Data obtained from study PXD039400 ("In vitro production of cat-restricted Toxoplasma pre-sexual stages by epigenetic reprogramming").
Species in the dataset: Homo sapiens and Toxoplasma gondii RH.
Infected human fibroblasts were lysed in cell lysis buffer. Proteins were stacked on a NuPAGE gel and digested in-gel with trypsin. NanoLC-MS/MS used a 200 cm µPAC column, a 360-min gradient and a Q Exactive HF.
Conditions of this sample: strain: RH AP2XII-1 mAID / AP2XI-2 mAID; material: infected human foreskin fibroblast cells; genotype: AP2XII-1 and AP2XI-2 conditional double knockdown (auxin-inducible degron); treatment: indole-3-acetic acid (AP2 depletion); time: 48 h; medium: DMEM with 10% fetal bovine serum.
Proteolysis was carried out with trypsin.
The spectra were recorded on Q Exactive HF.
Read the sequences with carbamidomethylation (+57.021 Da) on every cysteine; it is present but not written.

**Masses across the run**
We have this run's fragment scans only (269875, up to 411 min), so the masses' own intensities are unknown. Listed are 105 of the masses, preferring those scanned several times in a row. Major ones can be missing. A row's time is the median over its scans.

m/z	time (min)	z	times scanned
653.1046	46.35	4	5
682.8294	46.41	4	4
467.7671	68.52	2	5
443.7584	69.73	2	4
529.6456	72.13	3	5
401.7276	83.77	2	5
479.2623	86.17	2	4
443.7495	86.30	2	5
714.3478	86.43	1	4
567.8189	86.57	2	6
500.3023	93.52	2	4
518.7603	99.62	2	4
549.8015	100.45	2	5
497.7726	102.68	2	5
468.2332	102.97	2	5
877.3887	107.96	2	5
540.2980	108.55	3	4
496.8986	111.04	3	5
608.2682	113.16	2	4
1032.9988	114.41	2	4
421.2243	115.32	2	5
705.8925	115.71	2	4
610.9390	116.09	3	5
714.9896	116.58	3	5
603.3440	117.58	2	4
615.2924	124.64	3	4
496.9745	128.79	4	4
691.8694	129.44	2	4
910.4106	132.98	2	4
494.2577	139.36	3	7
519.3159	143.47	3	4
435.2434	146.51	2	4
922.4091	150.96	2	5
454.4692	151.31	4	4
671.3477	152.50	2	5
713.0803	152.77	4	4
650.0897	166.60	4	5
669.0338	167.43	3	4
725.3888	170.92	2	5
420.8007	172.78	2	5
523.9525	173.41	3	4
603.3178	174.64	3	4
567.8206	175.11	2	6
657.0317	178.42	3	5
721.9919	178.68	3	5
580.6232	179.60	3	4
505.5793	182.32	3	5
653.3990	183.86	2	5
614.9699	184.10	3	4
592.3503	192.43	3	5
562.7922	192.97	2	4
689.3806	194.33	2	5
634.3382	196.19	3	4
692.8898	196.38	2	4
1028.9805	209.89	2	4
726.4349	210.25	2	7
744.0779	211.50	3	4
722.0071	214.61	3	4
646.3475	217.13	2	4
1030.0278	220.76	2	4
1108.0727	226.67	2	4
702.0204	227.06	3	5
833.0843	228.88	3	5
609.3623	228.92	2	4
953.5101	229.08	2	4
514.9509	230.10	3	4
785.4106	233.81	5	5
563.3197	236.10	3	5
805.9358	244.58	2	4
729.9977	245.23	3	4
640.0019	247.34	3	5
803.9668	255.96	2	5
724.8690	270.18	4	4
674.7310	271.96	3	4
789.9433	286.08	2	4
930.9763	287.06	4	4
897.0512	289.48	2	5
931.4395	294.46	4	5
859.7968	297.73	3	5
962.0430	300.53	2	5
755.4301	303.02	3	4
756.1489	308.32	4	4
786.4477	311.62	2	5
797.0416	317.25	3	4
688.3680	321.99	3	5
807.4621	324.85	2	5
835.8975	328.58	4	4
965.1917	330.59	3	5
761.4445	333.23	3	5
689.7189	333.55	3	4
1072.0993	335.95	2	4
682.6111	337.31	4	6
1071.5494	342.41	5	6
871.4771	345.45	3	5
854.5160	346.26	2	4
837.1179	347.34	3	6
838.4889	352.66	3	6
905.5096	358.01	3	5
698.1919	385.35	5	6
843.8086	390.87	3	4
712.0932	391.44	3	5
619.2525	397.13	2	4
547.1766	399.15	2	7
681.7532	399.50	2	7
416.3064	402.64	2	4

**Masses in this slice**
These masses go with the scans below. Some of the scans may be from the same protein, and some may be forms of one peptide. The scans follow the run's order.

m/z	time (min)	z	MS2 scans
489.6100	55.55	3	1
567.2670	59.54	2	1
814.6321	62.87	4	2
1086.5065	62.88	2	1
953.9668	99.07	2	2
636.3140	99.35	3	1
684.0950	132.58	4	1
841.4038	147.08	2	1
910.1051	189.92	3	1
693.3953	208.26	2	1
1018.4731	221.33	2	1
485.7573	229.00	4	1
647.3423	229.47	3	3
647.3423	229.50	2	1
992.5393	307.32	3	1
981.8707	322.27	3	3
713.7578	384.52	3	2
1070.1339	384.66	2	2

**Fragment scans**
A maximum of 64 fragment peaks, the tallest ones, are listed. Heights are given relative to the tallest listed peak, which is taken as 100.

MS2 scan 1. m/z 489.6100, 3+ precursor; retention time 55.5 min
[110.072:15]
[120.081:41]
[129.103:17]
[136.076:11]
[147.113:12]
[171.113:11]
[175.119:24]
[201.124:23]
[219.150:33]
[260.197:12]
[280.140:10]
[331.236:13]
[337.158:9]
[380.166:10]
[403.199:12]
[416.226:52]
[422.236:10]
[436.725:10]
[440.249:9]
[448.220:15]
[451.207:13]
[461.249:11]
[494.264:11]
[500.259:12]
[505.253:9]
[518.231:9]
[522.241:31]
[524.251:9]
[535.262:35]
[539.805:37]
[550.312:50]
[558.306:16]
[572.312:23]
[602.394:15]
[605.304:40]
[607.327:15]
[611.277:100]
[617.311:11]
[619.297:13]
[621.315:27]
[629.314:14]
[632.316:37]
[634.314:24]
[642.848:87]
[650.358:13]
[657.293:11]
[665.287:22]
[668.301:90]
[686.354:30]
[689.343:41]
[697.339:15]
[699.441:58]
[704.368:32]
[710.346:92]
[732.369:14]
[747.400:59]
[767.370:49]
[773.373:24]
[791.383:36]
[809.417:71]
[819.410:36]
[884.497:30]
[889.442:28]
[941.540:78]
Shortlist: {"FVAAHGNAPATVALK": "99%"}
From: CDK5 regulatory subunit-associated protein 3 (TGRH88_050150, A0A7J6JVN4, Toxoplasma gondii)
Peak labels:
110.072 → H immonium
120.081 → F immonium
129.103 → y1-H2O
147.113 → y1
219.150 → a2
260.197 → y2
331.236 → y3
539.805 → y11(2+)
602.394 → y6
697.339 → b7
699.441 → y7
941.540 → y10

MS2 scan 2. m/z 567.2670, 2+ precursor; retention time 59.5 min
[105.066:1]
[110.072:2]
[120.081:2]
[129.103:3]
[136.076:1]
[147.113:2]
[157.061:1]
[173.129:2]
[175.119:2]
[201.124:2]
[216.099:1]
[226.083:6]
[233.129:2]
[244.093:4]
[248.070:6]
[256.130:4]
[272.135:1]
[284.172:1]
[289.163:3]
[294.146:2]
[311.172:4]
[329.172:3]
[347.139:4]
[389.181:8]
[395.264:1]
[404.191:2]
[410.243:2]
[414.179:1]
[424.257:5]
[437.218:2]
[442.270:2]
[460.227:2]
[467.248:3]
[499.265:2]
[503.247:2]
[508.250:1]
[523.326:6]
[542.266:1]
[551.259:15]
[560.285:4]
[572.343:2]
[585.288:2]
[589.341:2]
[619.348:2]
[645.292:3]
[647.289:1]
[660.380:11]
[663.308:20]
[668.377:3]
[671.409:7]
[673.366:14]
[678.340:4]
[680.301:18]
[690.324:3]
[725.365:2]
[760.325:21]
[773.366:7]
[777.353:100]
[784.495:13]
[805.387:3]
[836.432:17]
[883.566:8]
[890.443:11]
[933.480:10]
Shortlist: {"ENLPEFDRN": "99%"}
From: Transmembrane protein (TGRH88_015150, A0A7J6KDE7, Toxoplasma gondii)
Peak labels:
120.081 → F immonium
216.099 → a2
226.083 → b2-H2O
244.093 → b2
272.135 → y2-NH3
289.163 → y2
389.181 → y6(2+)
404.191 → y3
551.259 → y4
680.301 → y5
760.325 → y6-NH3
777.353 → y6
890.443 → y7

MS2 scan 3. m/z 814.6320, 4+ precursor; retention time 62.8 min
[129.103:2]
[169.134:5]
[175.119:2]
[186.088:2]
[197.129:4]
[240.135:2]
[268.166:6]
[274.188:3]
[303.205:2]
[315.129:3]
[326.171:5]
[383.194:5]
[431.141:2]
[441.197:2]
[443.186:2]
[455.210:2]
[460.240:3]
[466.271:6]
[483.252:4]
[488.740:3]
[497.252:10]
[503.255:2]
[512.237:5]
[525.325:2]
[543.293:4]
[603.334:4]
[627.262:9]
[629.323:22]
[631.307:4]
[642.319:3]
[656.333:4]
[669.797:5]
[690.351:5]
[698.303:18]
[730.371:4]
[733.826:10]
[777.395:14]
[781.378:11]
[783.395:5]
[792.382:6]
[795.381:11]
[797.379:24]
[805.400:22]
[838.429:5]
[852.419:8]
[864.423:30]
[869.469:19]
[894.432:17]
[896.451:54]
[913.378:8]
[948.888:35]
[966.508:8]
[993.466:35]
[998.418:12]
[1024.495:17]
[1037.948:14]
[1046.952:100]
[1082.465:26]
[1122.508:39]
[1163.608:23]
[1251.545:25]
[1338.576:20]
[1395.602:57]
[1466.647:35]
Shortlist: {"NAEQKPEVPVAPVADEDAGSEEESSSHYGVK": "99%"}
From: Transmembrane protein (TGRH88_015150, A0A7J6KDE7, Toxoplasma gondii)
Peak labels:
129.103 → y1-H2O
169.134 → int. VP-CO
186.088 → b2
197.129 → int. VP
268.166 → int. PVA
303.205 → y3
315.129 → b3
326.171 → int. PEV
383.194 → int. PVAD
431.141 → int. ADED
443.186 → b4
466.271 → y4
488.740 → b9-NH3(2+)
497.252 → b9(2+)
512.237 → int. PVADE
603.334 → y5
627.262 → int. PVADED
669.797 → y12(2+)
690.351 → y6
698.303 → y13(2+)
733.826 → y14(2+)
777.395 → y7
797.379 → b7
864.423 → y8
896.451 → b8
913.378 → y17(2+)
948.888 → y18(2+)
993.466 → y9
998.418 → y19(2+)
1037.948 → y20-H2O(2+)
1046.952 → y20(2+)
1082.465 → y21(2+)
1122.508 → y10
1163.608 → b11
1251.545 → y11
1338.576 → y12
1395.602 → y13
1466.647 → y14

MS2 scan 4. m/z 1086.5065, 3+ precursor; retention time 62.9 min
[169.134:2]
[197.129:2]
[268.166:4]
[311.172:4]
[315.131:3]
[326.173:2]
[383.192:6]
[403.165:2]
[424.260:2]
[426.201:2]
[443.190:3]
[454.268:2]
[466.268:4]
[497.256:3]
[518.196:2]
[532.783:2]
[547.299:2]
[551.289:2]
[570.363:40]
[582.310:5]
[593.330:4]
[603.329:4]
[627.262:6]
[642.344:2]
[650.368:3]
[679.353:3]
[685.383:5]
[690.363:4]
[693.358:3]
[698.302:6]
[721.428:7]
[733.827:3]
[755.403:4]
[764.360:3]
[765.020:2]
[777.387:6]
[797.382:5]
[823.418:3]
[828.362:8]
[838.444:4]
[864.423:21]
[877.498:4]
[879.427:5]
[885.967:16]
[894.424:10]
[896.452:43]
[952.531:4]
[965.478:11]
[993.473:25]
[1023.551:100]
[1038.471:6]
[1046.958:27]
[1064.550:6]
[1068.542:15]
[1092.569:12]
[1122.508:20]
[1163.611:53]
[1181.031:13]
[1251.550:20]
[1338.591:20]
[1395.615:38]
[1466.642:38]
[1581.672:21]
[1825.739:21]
Shortlist: {"NAEQKPEVPVAPVADEDAGSEEESSSHYGVK at M+2": "99%"}
From: Transmembrane protein (TGRH88_015150, A0A7J6KDE7, Toxoplasma gondii)
Peak labels:
169.134 → int. VP-CO
197.129 → int. VP
268.166 → int. PVA
315.131 → b3
326.173 → int. PEV
383.192 → int. PVAD
443.190 → b4
454.268 → int. KPEV
466.268 → y4
497.256 → b9(2+)
582.310 → b11(2+)
593.330 → int. PEVPVA
603.329 → y5
627.262 → int. PVADED
690.363 → y6
698.302 → y13(2+)
733.827 → y14(2+)
777.387 → y7
797.382 → b7
864.423 → y8
879.427 → b8-NH3
896.452 → b8
993.473 → y9
1046.958 → y20(2+)
1092.569 → b10
1122.508 → y10
1163.611 → b11
1251.550 → y11
1338.591 → y12
1395.615 → y13
1466.642 → y14
1581.672 → y15
1825.739 → y17

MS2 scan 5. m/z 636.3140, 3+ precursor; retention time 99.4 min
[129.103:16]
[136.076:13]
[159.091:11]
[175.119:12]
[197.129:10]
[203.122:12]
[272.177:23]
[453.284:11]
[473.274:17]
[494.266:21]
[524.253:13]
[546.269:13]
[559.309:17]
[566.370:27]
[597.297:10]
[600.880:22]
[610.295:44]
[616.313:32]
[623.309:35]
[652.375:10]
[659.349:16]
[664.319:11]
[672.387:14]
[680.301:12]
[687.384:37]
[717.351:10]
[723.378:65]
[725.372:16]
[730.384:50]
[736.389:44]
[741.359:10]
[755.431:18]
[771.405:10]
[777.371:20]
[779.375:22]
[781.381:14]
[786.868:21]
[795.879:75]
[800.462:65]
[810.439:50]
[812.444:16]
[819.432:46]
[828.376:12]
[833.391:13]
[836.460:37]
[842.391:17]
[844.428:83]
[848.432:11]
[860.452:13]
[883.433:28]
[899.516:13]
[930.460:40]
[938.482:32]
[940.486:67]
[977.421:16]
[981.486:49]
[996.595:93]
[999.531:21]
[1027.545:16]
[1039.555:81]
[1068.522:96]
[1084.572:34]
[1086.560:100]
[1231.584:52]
Shortlist: {"WIQTFYSHNALQQDR": "99%"}
From: Transmembrane protein (TGRH88_015150, A0A7J6KDE7, Toxoplasma gondii)
Peak labels:
136.076 → Y immonium
159.091 → W immonium
175.119 → y1
272.177 → a2
546.269 → y4
659.349 → y5
730.384 → y6
844.428 → y7
981.486 → y8
1068.522 → y9
1231.584 → y10
Likely interfering peptide: AGKPVICATQM[Oxidation]LESM[Oxidation]IK (3+, m/z 636.99): b5 453.284, y4 494.266, b6 566.370, y5 623.309, y6 736.389, y7 883.433

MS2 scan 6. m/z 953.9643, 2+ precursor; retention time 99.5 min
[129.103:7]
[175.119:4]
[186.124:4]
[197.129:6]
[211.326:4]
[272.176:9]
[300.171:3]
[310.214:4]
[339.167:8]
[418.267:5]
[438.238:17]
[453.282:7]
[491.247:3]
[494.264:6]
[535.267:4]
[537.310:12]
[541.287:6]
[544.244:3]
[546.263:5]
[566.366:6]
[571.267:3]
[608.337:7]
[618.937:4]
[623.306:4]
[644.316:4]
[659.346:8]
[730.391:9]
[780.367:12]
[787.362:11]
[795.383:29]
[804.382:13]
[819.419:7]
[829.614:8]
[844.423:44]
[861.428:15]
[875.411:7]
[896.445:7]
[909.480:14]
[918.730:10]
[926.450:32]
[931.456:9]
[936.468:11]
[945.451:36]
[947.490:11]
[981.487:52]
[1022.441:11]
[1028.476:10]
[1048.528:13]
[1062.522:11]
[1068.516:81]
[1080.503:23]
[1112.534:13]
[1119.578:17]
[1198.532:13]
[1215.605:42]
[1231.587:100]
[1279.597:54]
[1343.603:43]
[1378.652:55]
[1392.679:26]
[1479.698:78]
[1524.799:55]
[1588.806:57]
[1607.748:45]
The same neutral mass as scan 5, in a different charge state and at about the same time. Recurring here: scan 5's y1, y4, y5, y6, y7, y8, y9 and y10.
Shortlist: {"WIQTFYSHNALQQDR": "99%"}
From: Transmembrane protein (TGRH88_015150, A0A7J6KDE7, Toxoplasma gondii)
Peak labels:
175.119 → y1
272.176 → a2
300.171 → b2
491.247 → y8(2+)
546.263 → y4
659.346 → y5
730.391 → y6
795.383 → y13-H2O(2+)
804.382 → y13(2+)
844.423 → y7
926.450 → b7
945.451 → parent-NH3(2+)
981.487 → y8
1068.516 → y9
1231.587 → y10
1378.652 → y11
1479.698 → y12
1607.748 → y13

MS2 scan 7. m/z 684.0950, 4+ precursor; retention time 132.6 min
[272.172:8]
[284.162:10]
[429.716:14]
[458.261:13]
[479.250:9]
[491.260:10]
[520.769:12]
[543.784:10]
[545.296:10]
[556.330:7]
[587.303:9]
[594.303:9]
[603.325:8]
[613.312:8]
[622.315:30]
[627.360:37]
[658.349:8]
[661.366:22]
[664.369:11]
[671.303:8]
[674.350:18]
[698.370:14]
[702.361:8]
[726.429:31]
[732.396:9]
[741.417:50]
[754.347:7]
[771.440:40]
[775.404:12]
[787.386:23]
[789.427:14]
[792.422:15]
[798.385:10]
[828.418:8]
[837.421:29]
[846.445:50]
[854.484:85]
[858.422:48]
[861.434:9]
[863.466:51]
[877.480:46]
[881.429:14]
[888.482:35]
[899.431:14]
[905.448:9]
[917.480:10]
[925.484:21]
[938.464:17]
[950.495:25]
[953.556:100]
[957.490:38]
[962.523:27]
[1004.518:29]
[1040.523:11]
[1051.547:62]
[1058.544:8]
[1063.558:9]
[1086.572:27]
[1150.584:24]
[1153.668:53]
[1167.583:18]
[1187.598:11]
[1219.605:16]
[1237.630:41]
Shortlist: {"AAHAHVAEAVTQGVGDEQVAQEFLQK": "90%"}
From: CDK5 regulatory subunit-associated protein 3 (TGRH88_050150, A0A7J6JVN4, Toxoplasma gondii)
Peak labels:
429.716 → b9(2+)
479.250 → b10(2+)
520.769 → b11-H2O(2+)
587.303 → b6
613.312 → b13-H2O(2+)
622.315 → b13(2+)
658.349 → b7
664.369 → y5
775.404 → y6-NH3
787.386 → b8
792.422 → y6
846.445 → y7-NH3
858.422 → b9
863.466 → y7
957.490 → b10
962.523 → y8
1040.523 → b11-H2O
1058.544 → b11
Likely interfering peptide: ITSIVQVANGIPR (2+, m/z 684.41): y2 272.172, y6 627.360, y7 726.429, y8 854.484, y9 953.556, y11 1153.668

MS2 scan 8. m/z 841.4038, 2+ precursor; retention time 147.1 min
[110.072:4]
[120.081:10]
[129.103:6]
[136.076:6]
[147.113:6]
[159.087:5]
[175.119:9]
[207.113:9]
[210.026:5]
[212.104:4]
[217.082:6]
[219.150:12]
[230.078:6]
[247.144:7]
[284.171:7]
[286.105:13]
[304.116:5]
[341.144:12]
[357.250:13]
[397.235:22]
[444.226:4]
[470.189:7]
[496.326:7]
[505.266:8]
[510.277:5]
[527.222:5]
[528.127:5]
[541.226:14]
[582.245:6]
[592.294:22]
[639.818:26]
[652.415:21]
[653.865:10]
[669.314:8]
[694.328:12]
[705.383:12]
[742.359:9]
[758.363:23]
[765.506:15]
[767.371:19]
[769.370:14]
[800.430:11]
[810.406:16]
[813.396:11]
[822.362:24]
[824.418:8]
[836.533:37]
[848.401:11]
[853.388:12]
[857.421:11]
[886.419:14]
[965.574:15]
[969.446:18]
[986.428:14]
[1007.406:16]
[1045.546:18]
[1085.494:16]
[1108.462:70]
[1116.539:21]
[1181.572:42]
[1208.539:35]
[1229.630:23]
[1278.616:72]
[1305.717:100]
Shortlist: unidentified

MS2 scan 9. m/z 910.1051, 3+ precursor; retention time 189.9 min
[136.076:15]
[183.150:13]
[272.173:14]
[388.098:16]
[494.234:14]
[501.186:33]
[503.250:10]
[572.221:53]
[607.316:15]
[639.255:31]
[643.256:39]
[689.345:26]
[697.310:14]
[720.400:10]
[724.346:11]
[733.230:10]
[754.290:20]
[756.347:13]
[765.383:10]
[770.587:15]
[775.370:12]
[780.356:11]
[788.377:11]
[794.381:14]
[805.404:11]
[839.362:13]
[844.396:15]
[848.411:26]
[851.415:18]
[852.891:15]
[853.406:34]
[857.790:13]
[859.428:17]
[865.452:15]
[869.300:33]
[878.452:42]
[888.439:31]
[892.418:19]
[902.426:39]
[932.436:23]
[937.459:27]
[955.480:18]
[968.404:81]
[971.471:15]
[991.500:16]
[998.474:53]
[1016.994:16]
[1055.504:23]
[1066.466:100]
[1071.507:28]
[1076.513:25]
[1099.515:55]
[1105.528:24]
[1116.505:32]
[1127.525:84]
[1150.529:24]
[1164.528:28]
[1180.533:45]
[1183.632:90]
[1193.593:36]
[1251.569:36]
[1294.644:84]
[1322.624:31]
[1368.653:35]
Shortlist: none found

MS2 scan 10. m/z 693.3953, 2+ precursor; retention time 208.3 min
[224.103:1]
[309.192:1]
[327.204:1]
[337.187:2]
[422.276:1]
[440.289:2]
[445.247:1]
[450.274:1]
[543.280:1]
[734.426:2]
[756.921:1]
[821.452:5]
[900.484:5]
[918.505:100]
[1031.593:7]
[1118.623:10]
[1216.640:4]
Shortlist: {"LGPSLPSFLVAER": "90%"}
From: Transmembrane protein (TGRH88_015150, A0A7J6KDE7, Toxoplasma gondii)
Peak labels:
337.187 → b4-H2O
445.247 → int. LPSF
450.274 → b5-H2O
734.426 → y6
821.452 → y7
900.484 → y8-H2O
918.505 → y8
1031.593 → y9
1118.623 → y10

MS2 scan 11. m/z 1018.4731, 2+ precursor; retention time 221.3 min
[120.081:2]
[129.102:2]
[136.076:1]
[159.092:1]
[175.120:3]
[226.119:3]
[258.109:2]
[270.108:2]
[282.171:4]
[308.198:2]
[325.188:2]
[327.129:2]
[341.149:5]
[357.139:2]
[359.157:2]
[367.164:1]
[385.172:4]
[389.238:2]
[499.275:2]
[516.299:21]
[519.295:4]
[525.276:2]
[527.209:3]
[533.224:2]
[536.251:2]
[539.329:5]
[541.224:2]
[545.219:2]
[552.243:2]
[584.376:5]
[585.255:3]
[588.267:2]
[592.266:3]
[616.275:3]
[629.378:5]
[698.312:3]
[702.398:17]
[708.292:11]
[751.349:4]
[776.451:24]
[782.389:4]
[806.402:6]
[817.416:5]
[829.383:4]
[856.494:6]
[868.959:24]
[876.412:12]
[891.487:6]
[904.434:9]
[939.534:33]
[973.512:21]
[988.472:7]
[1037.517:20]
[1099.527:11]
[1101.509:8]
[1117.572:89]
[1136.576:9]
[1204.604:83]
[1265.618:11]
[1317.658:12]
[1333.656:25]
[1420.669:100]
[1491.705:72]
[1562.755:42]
Shortlist: {"GEASEAASESPEDFLPMLR": "99%"}
From: CDK5 regulatory subunit-associated protein 3 (TGRH88_050150, A0A7J6JVN4, Toxoplasma gondii)
Peak labels:
120.081 → F immonium
175.120 → y1
258.109 → b3
327.129 → b4-H2O
359.157 → int. ASEA
499.275 → y4-NH3
516.299 → y4
527.209 → b6-H2O
545.219 → b6
629.378 → y5
776.451 → y6
891.487 → y7
1117.572 → y9
1204.604 → y10
1333.656 → y11
1420.669 → y12
1491.705 → y13
1562.755 → y14

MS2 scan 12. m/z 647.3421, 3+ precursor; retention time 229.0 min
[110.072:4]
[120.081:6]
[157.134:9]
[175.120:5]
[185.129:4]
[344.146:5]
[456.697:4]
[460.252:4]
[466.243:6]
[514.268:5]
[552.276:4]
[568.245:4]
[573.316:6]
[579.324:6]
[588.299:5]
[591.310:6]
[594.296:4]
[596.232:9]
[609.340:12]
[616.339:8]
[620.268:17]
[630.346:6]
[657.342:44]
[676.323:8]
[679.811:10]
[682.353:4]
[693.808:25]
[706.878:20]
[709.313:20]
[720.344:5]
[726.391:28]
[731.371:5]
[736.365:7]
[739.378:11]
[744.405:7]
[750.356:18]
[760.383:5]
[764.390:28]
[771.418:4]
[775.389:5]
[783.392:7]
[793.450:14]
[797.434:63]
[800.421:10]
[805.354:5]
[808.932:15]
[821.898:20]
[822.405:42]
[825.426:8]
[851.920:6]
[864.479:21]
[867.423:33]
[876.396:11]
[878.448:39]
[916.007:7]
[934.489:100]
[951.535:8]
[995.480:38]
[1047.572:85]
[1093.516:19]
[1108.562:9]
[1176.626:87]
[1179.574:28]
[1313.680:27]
Shortlist: {"ALLDDVHELHAFLYQR": "99%"}
From: CDK5 regulatory subunit-associated protein 3 (TGRH88_050150, A0A7J6JVN4, Toxoplasma gondii)
Peak labels:
110.072 → H immonium
120.081 → F immonium
157.134 → a2
175.120 → y1
185.129 → b2
344.146 → int. LDD
466.243 → y3
579.324 → y4
657.342 → y10(2+)
706.878 → y11(2+)
726.391 → y5
764.390 → b7
797.434 → y6
821.898 → y13(2+)
878.448 → y14(2+)
934.489 → y7
1047.572 → y8
1176.626 → y9
1313.680 → y10

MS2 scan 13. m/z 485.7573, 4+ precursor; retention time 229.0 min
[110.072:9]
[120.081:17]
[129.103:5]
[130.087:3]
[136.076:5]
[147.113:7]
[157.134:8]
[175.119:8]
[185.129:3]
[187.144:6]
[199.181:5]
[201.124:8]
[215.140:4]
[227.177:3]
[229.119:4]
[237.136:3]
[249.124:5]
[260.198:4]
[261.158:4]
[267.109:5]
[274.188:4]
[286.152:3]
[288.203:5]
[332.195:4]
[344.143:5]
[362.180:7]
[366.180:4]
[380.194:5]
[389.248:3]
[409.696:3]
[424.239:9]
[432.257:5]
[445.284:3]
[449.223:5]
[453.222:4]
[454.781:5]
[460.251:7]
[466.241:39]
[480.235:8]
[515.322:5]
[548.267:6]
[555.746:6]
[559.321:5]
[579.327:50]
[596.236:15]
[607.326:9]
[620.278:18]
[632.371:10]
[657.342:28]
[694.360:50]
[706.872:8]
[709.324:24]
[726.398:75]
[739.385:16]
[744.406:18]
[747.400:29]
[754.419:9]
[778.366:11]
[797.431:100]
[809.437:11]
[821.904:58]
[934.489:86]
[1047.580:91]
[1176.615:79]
Same neutral mass as scan 12, at another charge and at about the same time. Recurring here: scan 12's y5, y6, y7, y8, y9, y10(2+), y11(2+) and y13(2+).
Shortlist: {"ALLDDVHELHAFLYQR": "99%"}
From: CDK5 regulatory subunit-associated protein 3 (TGRH88_050150, A0A7J6JVN4, Toxoplasma gondii)
Peak labels:
110.072 → H immonium
120.081 → F immonium
136.076 → Y immonium
157.134 → a2
175.119 → y1
185.129 → b2
199.181 → int. LL-CO
201.124 → int. LD-CO
227.177 → int. LL
229.119 → int. LD
237.136 → int. VH
267.109 → int. HE
286.152 → y2-NH3
332.195 → int. AFL
344.143 → int. LDD
362.180 → int. HEL-H2O
366.180 → int. VHE
380.194 → int. HEL
466.241 → y3
548.267 → y13(3+)
579.327 → y4
657.342 → y10(2+)
706.872 → y11(2+)
726.398 → y5
797.431 → y6
821.904 → y13(2+)
934.489 → y7
1047.580 → y8
1176.615 → y9

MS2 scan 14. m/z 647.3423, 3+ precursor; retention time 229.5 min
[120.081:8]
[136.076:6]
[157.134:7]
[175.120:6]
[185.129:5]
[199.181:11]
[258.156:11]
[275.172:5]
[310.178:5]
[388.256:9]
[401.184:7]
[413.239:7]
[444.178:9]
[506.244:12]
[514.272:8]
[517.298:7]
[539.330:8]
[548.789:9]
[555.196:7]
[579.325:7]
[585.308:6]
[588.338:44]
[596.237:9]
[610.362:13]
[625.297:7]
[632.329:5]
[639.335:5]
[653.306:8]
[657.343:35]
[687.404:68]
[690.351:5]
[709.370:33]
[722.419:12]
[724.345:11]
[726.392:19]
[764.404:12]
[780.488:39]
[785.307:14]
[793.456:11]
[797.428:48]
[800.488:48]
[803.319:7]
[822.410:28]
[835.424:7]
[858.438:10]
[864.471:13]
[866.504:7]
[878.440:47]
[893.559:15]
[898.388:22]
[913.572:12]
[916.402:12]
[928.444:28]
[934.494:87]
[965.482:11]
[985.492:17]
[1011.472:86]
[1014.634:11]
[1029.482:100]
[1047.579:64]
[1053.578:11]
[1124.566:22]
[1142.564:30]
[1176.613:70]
Same precursor as scan 12. Shared peaks include that scan's y4, y5, y6, y7, y8, y9, y10(2+) and y14(2+).
Shortlist: {"ALLDDVHELHAFLYQR": "99%"}
From: CDK5 regulatory subunit-associated protein 3 (TGRH88_050150, A0A7J6JVN4, Toxoplasma gondii)
Peak labels:
120.081 → F immonium
136.076 → Y immonium
157.134 → a2
175.120 → y1
185.129 → b2
413.239 → b4
579.325 → y4
657.343 → y10(2+)
709.370 → y5-NH3
726.392 → y5
764.404 → b7
797.428 → y6
878.440 → y14(2+)
934.494 → y7
1047.579 → y8
1176.613 → y9

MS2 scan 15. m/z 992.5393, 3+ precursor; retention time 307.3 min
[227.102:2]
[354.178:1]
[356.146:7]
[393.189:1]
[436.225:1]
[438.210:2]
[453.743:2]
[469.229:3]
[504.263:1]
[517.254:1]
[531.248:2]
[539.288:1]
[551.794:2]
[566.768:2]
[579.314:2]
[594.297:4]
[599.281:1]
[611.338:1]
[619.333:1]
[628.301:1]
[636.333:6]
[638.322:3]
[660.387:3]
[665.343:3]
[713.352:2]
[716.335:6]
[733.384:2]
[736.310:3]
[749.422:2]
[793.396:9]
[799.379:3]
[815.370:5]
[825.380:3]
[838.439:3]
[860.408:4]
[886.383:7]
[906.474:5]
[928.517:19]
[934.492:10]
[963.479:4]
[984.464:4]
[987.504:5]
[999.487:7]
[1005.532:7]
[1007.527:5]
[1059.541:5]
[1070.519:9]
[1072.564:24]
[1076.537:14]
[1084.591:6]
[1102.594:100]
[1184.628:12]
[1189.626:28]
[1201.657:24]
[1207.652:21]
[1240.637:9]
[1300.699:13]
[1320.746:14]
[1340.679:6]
Shortlist: {"AGHTAGVAQLTSLPEELVVPAGQLGTW[Dioxidation]LK": "85%", "none of these": "15%"}
From: CDK5 regulatory subunit-associated protein 3 (TGRH88_050150, A0A7J6JVN4, Toxoplasma gondii)
Peak labels:
227.102 → int. PE
354.178 → int. PAGQ
356.146 → int. PEE
438.210 → b5
453.743 → b10(2+)
469.229 → int. LPEE
504.263 → b11(2+)
551.794 → y10(2+)
579.314 → y4
594.297 → b7
636.333 → y5
665.343 → b8
749.422 → y6
793.396 → b9
838.439 → b17(2+)
906.474 → b10
928.517 → b19-H2O(2+)
934.492 → y8
1005.532 → y9
1007.527 → b11
1076.537 → b12-H2O
1084.591 → y10-H2O
1102.594 → y10
1184.628 → y11-NH3
1189.626 → b13-H2O
1201.657 → y11
1207.652 → b13
1240.637 → b26-H2O(2+)

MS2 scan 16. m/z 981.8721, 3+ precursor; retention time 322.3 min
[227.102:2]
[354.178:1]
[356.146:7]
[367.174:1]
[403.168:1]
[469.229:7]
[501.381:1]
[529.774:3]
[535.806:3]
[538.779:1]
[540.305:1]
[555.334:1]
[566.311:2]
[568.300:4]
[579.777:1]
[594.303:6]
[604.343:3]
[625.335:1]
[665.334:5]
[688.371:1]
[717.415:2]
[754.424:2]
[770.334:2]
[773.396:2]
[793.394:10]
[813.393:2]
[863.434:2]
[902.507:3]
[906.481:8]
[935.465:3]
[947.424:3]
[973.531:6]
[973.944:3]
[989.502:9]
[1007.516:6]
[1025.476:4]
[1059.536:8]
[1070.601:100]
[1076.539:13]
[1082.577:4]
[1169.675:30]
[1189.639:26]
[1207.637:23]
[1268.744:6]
Compared with scan 15, this peptide measures about 32.00 Da lighter. The peaks in common include scan 15's b7, b8, b9, b10, b11 and b13. Shifted by that mass: scan 15's y5 to 604.343, y6 to 717.415, y8 to 902.507, y9 to 973.531, y10 to 1070.601.
Shortlist: {"AGHTAGVAQLTSLPEELVVPAGQLGTWLK": "99%"}
From: CDK5 regulatory subunit-associated protein 3 (TGRH88_050150, A0A7J6JVN4, Toxoplasma gondii)
Peak labels:
227.102 → int. PE
354.178 → int. PAGQ
356.146 → int. PEE
367.174 → b4
469.229 → int. LPEE
535.806 → y10(2+)
538.779 → b12-H2O(2+)
568.300 → int. PEELV
594.303 → b7
604.343 → y5
665.334 → b8
717.415 → y6
793.394 → b9
902.507 → y8
906.481 → b10
973.531 → y9
989.502 → b11-H2O
1007.516 → b11
1070.601 → y10
1076.539 → b12-H2O
1169.675 → y11
1189.639 → b13-H2O
1207.637 → b13
1268.744 → y12

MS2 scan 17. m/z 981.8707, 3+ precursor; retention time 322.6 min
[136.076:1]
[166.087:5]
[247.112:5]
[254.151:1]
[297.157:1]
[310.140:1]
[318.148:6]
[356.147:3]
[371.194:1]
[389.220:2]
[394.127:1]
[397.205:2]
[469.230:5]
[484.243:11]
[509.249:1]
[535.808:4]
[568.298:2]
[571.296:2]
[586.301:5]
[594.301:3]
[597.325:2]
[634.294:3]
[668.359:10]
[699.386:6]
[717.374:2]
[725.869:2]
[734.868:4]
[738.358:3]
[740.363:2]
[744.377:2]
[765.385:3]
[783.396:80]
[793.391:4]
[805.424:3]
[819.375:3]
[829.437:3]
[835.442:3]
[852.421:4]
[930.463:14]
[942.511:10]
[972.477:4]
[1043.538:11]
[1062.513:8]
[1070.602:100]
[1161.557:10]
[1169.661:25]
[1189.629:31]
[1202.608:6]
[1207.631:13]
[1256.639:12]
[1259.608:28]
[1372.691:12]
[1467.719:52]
Same precursor as scan 16 and at about the same time. The peaks in common include that scan's b7, b9, b13, y10, y10(2+) and y11.
Shortlist: {"AGHTAGVAQLTSLPEELVVPAGQLGTWLK": "60%", "none of these": "40%"}
From: CDK5 regulatory subunit-associated protein 3 (TGRH88_050150, A0A7J6JVN4, Toxoplasma gondii), if the peptide is right
Peak labels:
356.147 → int. PEE
397.205 → b9(2+)
469.230 → int. LPEE
535.808 → y10(2+)
568.298 → int. PEELV
594.301 → b7
717.374 → b15(2+)
793.391 → b9
829.437 → b17-H2O(2+)
1070.602 → y10
1169.661 → y11
1189.629 → b13-H2O
1207.631 → b13

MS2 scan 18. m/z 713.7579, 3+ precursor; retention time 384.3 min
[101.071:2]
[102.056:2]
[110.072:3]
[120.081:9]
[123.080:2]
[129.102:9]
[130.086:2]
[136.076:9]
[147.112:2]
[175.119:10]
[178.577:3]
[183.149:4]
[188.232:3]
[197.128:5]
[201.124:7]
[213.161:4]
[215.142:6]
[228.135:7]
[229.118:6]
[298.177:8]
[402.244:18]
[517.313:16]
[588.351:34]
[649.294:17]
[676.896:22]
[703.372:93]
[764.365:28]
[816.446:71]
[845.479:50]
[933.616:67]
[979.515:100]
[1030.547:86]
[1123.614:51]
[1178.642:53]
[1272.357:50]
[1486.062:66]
Shortlist: {"LPLLLGGIGVVQYIDSVVQR": "90%"}
From: Transmembrane protein (TGRH88_015150, A0A7J6KDE7, Toxoplasma gondii)
Peak labels:
101.071 → Q immonium
136.076 → Y immonium
175.119 → y1
183.149 → a2
201.124 → int. ID-CO
228.135 → int. VQ
229.118 → int. ID
402.244 → y3
588.351 → y5
703.372 → y6
816.446 → y7
933.616 → b10
979.515 → y8

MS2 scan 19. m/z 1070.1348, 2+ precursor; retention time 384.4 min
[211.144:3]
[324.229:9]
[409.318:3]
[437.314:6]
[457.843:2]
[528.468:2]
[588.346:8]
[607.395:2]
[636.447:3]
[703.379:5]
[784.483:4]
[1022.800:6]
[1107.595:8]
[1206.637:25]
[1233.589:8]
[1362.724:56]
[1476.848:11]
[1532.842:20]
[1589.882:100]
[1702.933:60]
Shortlist: {"LPLLLGGIGVVQYIDSVVQR": "99%"}
From: Transmembrane protein (TGRH88_015150, A0A7J6KDE7, Toxoplasma gondii)
Peak labels:
211.144 → b2
324.229 → b3
409.318 → a4
437.314 → b4
588.346 → y5
703.379 → y6
1107.595 → y9
1206.637 → y10
1362.724 → y12
1532.842 → y14
1589.882 → y15
1702.933 → y16

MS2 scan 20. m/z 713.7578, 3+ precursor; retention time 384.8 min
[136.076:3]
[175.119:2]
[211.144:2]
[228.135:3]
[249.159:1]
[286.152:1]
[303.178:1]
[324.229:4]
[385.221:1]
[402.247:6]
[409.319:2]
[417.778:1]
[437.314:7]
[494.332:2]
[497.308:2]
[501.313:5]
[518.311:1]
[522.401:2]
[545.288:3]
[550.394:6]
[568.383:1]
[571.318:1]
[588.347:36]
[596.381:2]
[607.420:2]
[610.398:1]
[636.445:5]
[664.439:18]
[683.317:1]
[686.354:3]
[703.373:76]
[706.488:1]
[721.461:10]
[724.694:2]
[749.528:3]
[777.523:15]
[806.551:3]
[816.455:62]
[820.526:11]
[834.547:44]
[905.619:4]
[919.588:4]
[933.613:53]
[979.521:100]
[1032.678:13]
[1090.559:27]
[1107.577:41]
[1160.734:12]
The same precursor as scan 18. The peaks in common include scan 18's b10, y1, y3, y5, y6, y7 and y8.
Shortlist: {"LPLLLGGIGVVQYIDSVVQR": "98%"}
From: Transmembrane protein (TGRH88_015150, A0A7J6KDE7, Toxoplasma gondii)
Peak labels:
136.076 → Y immonium
175.119 → y1
211.144 → b2
228.135 → int. VQ
286.152 → y2-NH3
303.178 → y2
324.229 → b3
385.221 → y3-NH3
402.247 → y3
409.319 → a4
437.314 → b4
494.332 → int. PLLLG
501.313 → y4
522.401 → a5
545.288 → y9-H2O(2+)
550.394 → b5
571.318 → y5-NH3
588.347 → y5
607.420 → b6
636.445 → a7
664.439 → b7
686.354 → y6-NH3
703.373 → y6
749.528 → a8
777.523 → b8
806.551 → a9
816.455 → y7
834.547 → b9
905.619 → a10
933.613 → b10
979.521 → y8
1032.678 → b11
1090.559 → y9-NH3
1107.577 → y9
1160.734 → b12

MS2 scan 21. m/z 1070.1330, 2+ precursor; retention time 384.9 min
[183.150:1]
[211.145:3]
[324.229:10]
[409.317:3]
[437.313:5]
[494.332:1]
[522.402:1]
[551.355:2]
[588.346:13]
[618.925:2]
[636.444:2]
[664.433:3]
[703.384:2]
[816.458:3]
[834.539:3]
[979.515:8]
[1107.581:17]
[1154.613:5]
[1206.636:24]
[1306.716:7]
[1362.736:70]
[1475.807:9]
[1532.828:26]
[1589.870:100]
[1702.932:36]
Same neutral mass as scan 20, in a different charge state and at about the same time. The peaks in common include that scan's b4, b7, b9, y5, y6, y7, y8 and y9.
Shortlist: {"LPLLLGGIGVVQYIDSVVQR": "99%"}
From: Transmembrane protein (TGRH88_015150, A0A7J6KDE7, Toxoplasma gondii)
Peak labels:
183.150 → a2
211.145 → b2
324.229 → b3
409.317 → a4
437.313 → b4
494.332 → int. PLLLG
551.355 → int. PLLLGG
588.346 → y5
636.444 → a7
664.433 → b7
703.384 → y6
816.458 → y7
834.539 → b9
979.515 → y8
1107.581 → y9
1206.636 → y10
1362.736 → y12
1475.807 → y13
1532.828 → y14
1589.870 → y15
1702.932 → y16

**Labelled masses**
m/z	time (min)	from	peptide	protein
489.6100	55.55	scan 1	FVAAHGNAPATVALK	CDK5 regulatory subunit-associated protein 3 (A0A7J6JVN4)
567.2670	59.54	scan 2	ENLPEFDRN	Transmembrane protein (A0A7J6KDE7)
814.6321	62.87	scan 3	NAEQKPEVPVAPVADEDAGSEEESSSHYGVK	Transmembrane protein (A0A7J6KDE7)
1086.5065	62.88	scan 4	NAEQKPEVPVAPVADEDAGSEEESSSHYGVK at M+2	Transmembrane protein (A0A7J6KDE7)
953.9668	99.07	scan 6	WIQTFYSHNALQQDR	Transmembrane protein (A0A7J6KDE7)
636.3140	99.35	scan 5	WIQTFYSHNALQQDR	Transmembrane protein (A0A7J6KDE7)
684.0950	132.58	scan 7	AAHAHVAEAVTQGVGDEQVAQEFLQK	CDK5 regulatory subunit-associated protein 3 (A0A7J6JVN4)
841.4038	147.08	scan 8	no label	-
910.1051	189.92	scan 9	no label	-
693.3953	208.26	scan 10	LGPSLPSFLVAER	Transmembrane protein (A0A7J6KDE7)
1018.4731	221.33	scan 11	GEASEAASESPEDFLPMLR	CDK5 regulatory subunit-associated protein 3 (A0A7J6JVN4)
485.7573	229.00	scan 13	ALLDDVHELHAFLYQR	CDK5 regulatory subunit-associated protein 3 (A0A7J6JVN4)
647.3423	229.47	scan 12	ALLDDVHELHAFLYQR	CDK5 regulatory subunit-associated protein 3 (A0A7J6JVN4)
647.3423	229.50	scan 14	ALLDDVHELHAFLYQR	CDK5 regulatory subunit-associated protein 3 (A0A7J6JVN4)
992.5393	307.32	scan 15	AGHTAGVAQLTSLPEELVVPAGQLGTW[Dioxidation]LK	CDK5 regulatory subunit-associated protein 3 (A0A7J6JVN4)
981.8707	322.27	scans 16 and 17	AGHTAGVAQLTSLPEELVVPAGQLGTWLK	CDK5 regulatory subunit-associated protein 3 (A0A7J6JVN4)
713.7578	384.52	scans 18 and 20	LPLLLGGIGVVQYIDSVVQR	Transmembrane protein (A0A7J6KDE7)
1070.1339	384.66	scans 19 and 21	LPLLLGGIGVVQYIDSVVQR	Transmembrane protein (A0A7J6KDE7)

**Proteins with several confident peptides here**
- Scans 1, 7, 11, 12, 13, 14, 15 and 16: 5 peptides of CDK5 regulatory subunit-associated protein 3 (TGRH88_050150, A0A7J6JVN4, Toxoplasma gondii). These scans cover residues 39-64, 236-269, 346-361 and 380-408 of its 515 residues. Scan 17 may belong here too.
- Scans 2, 3, 4, 5, 6, 10, 18, 19, 20 and 21: 5 peptides of Transmembrane protein (TGRH88_015150, A0A7J6KDE7, Toxoplasma gondii). These scans cover residues 22-34, 47-77, 139-158, 187-201 and 304-312 of its 312 residues.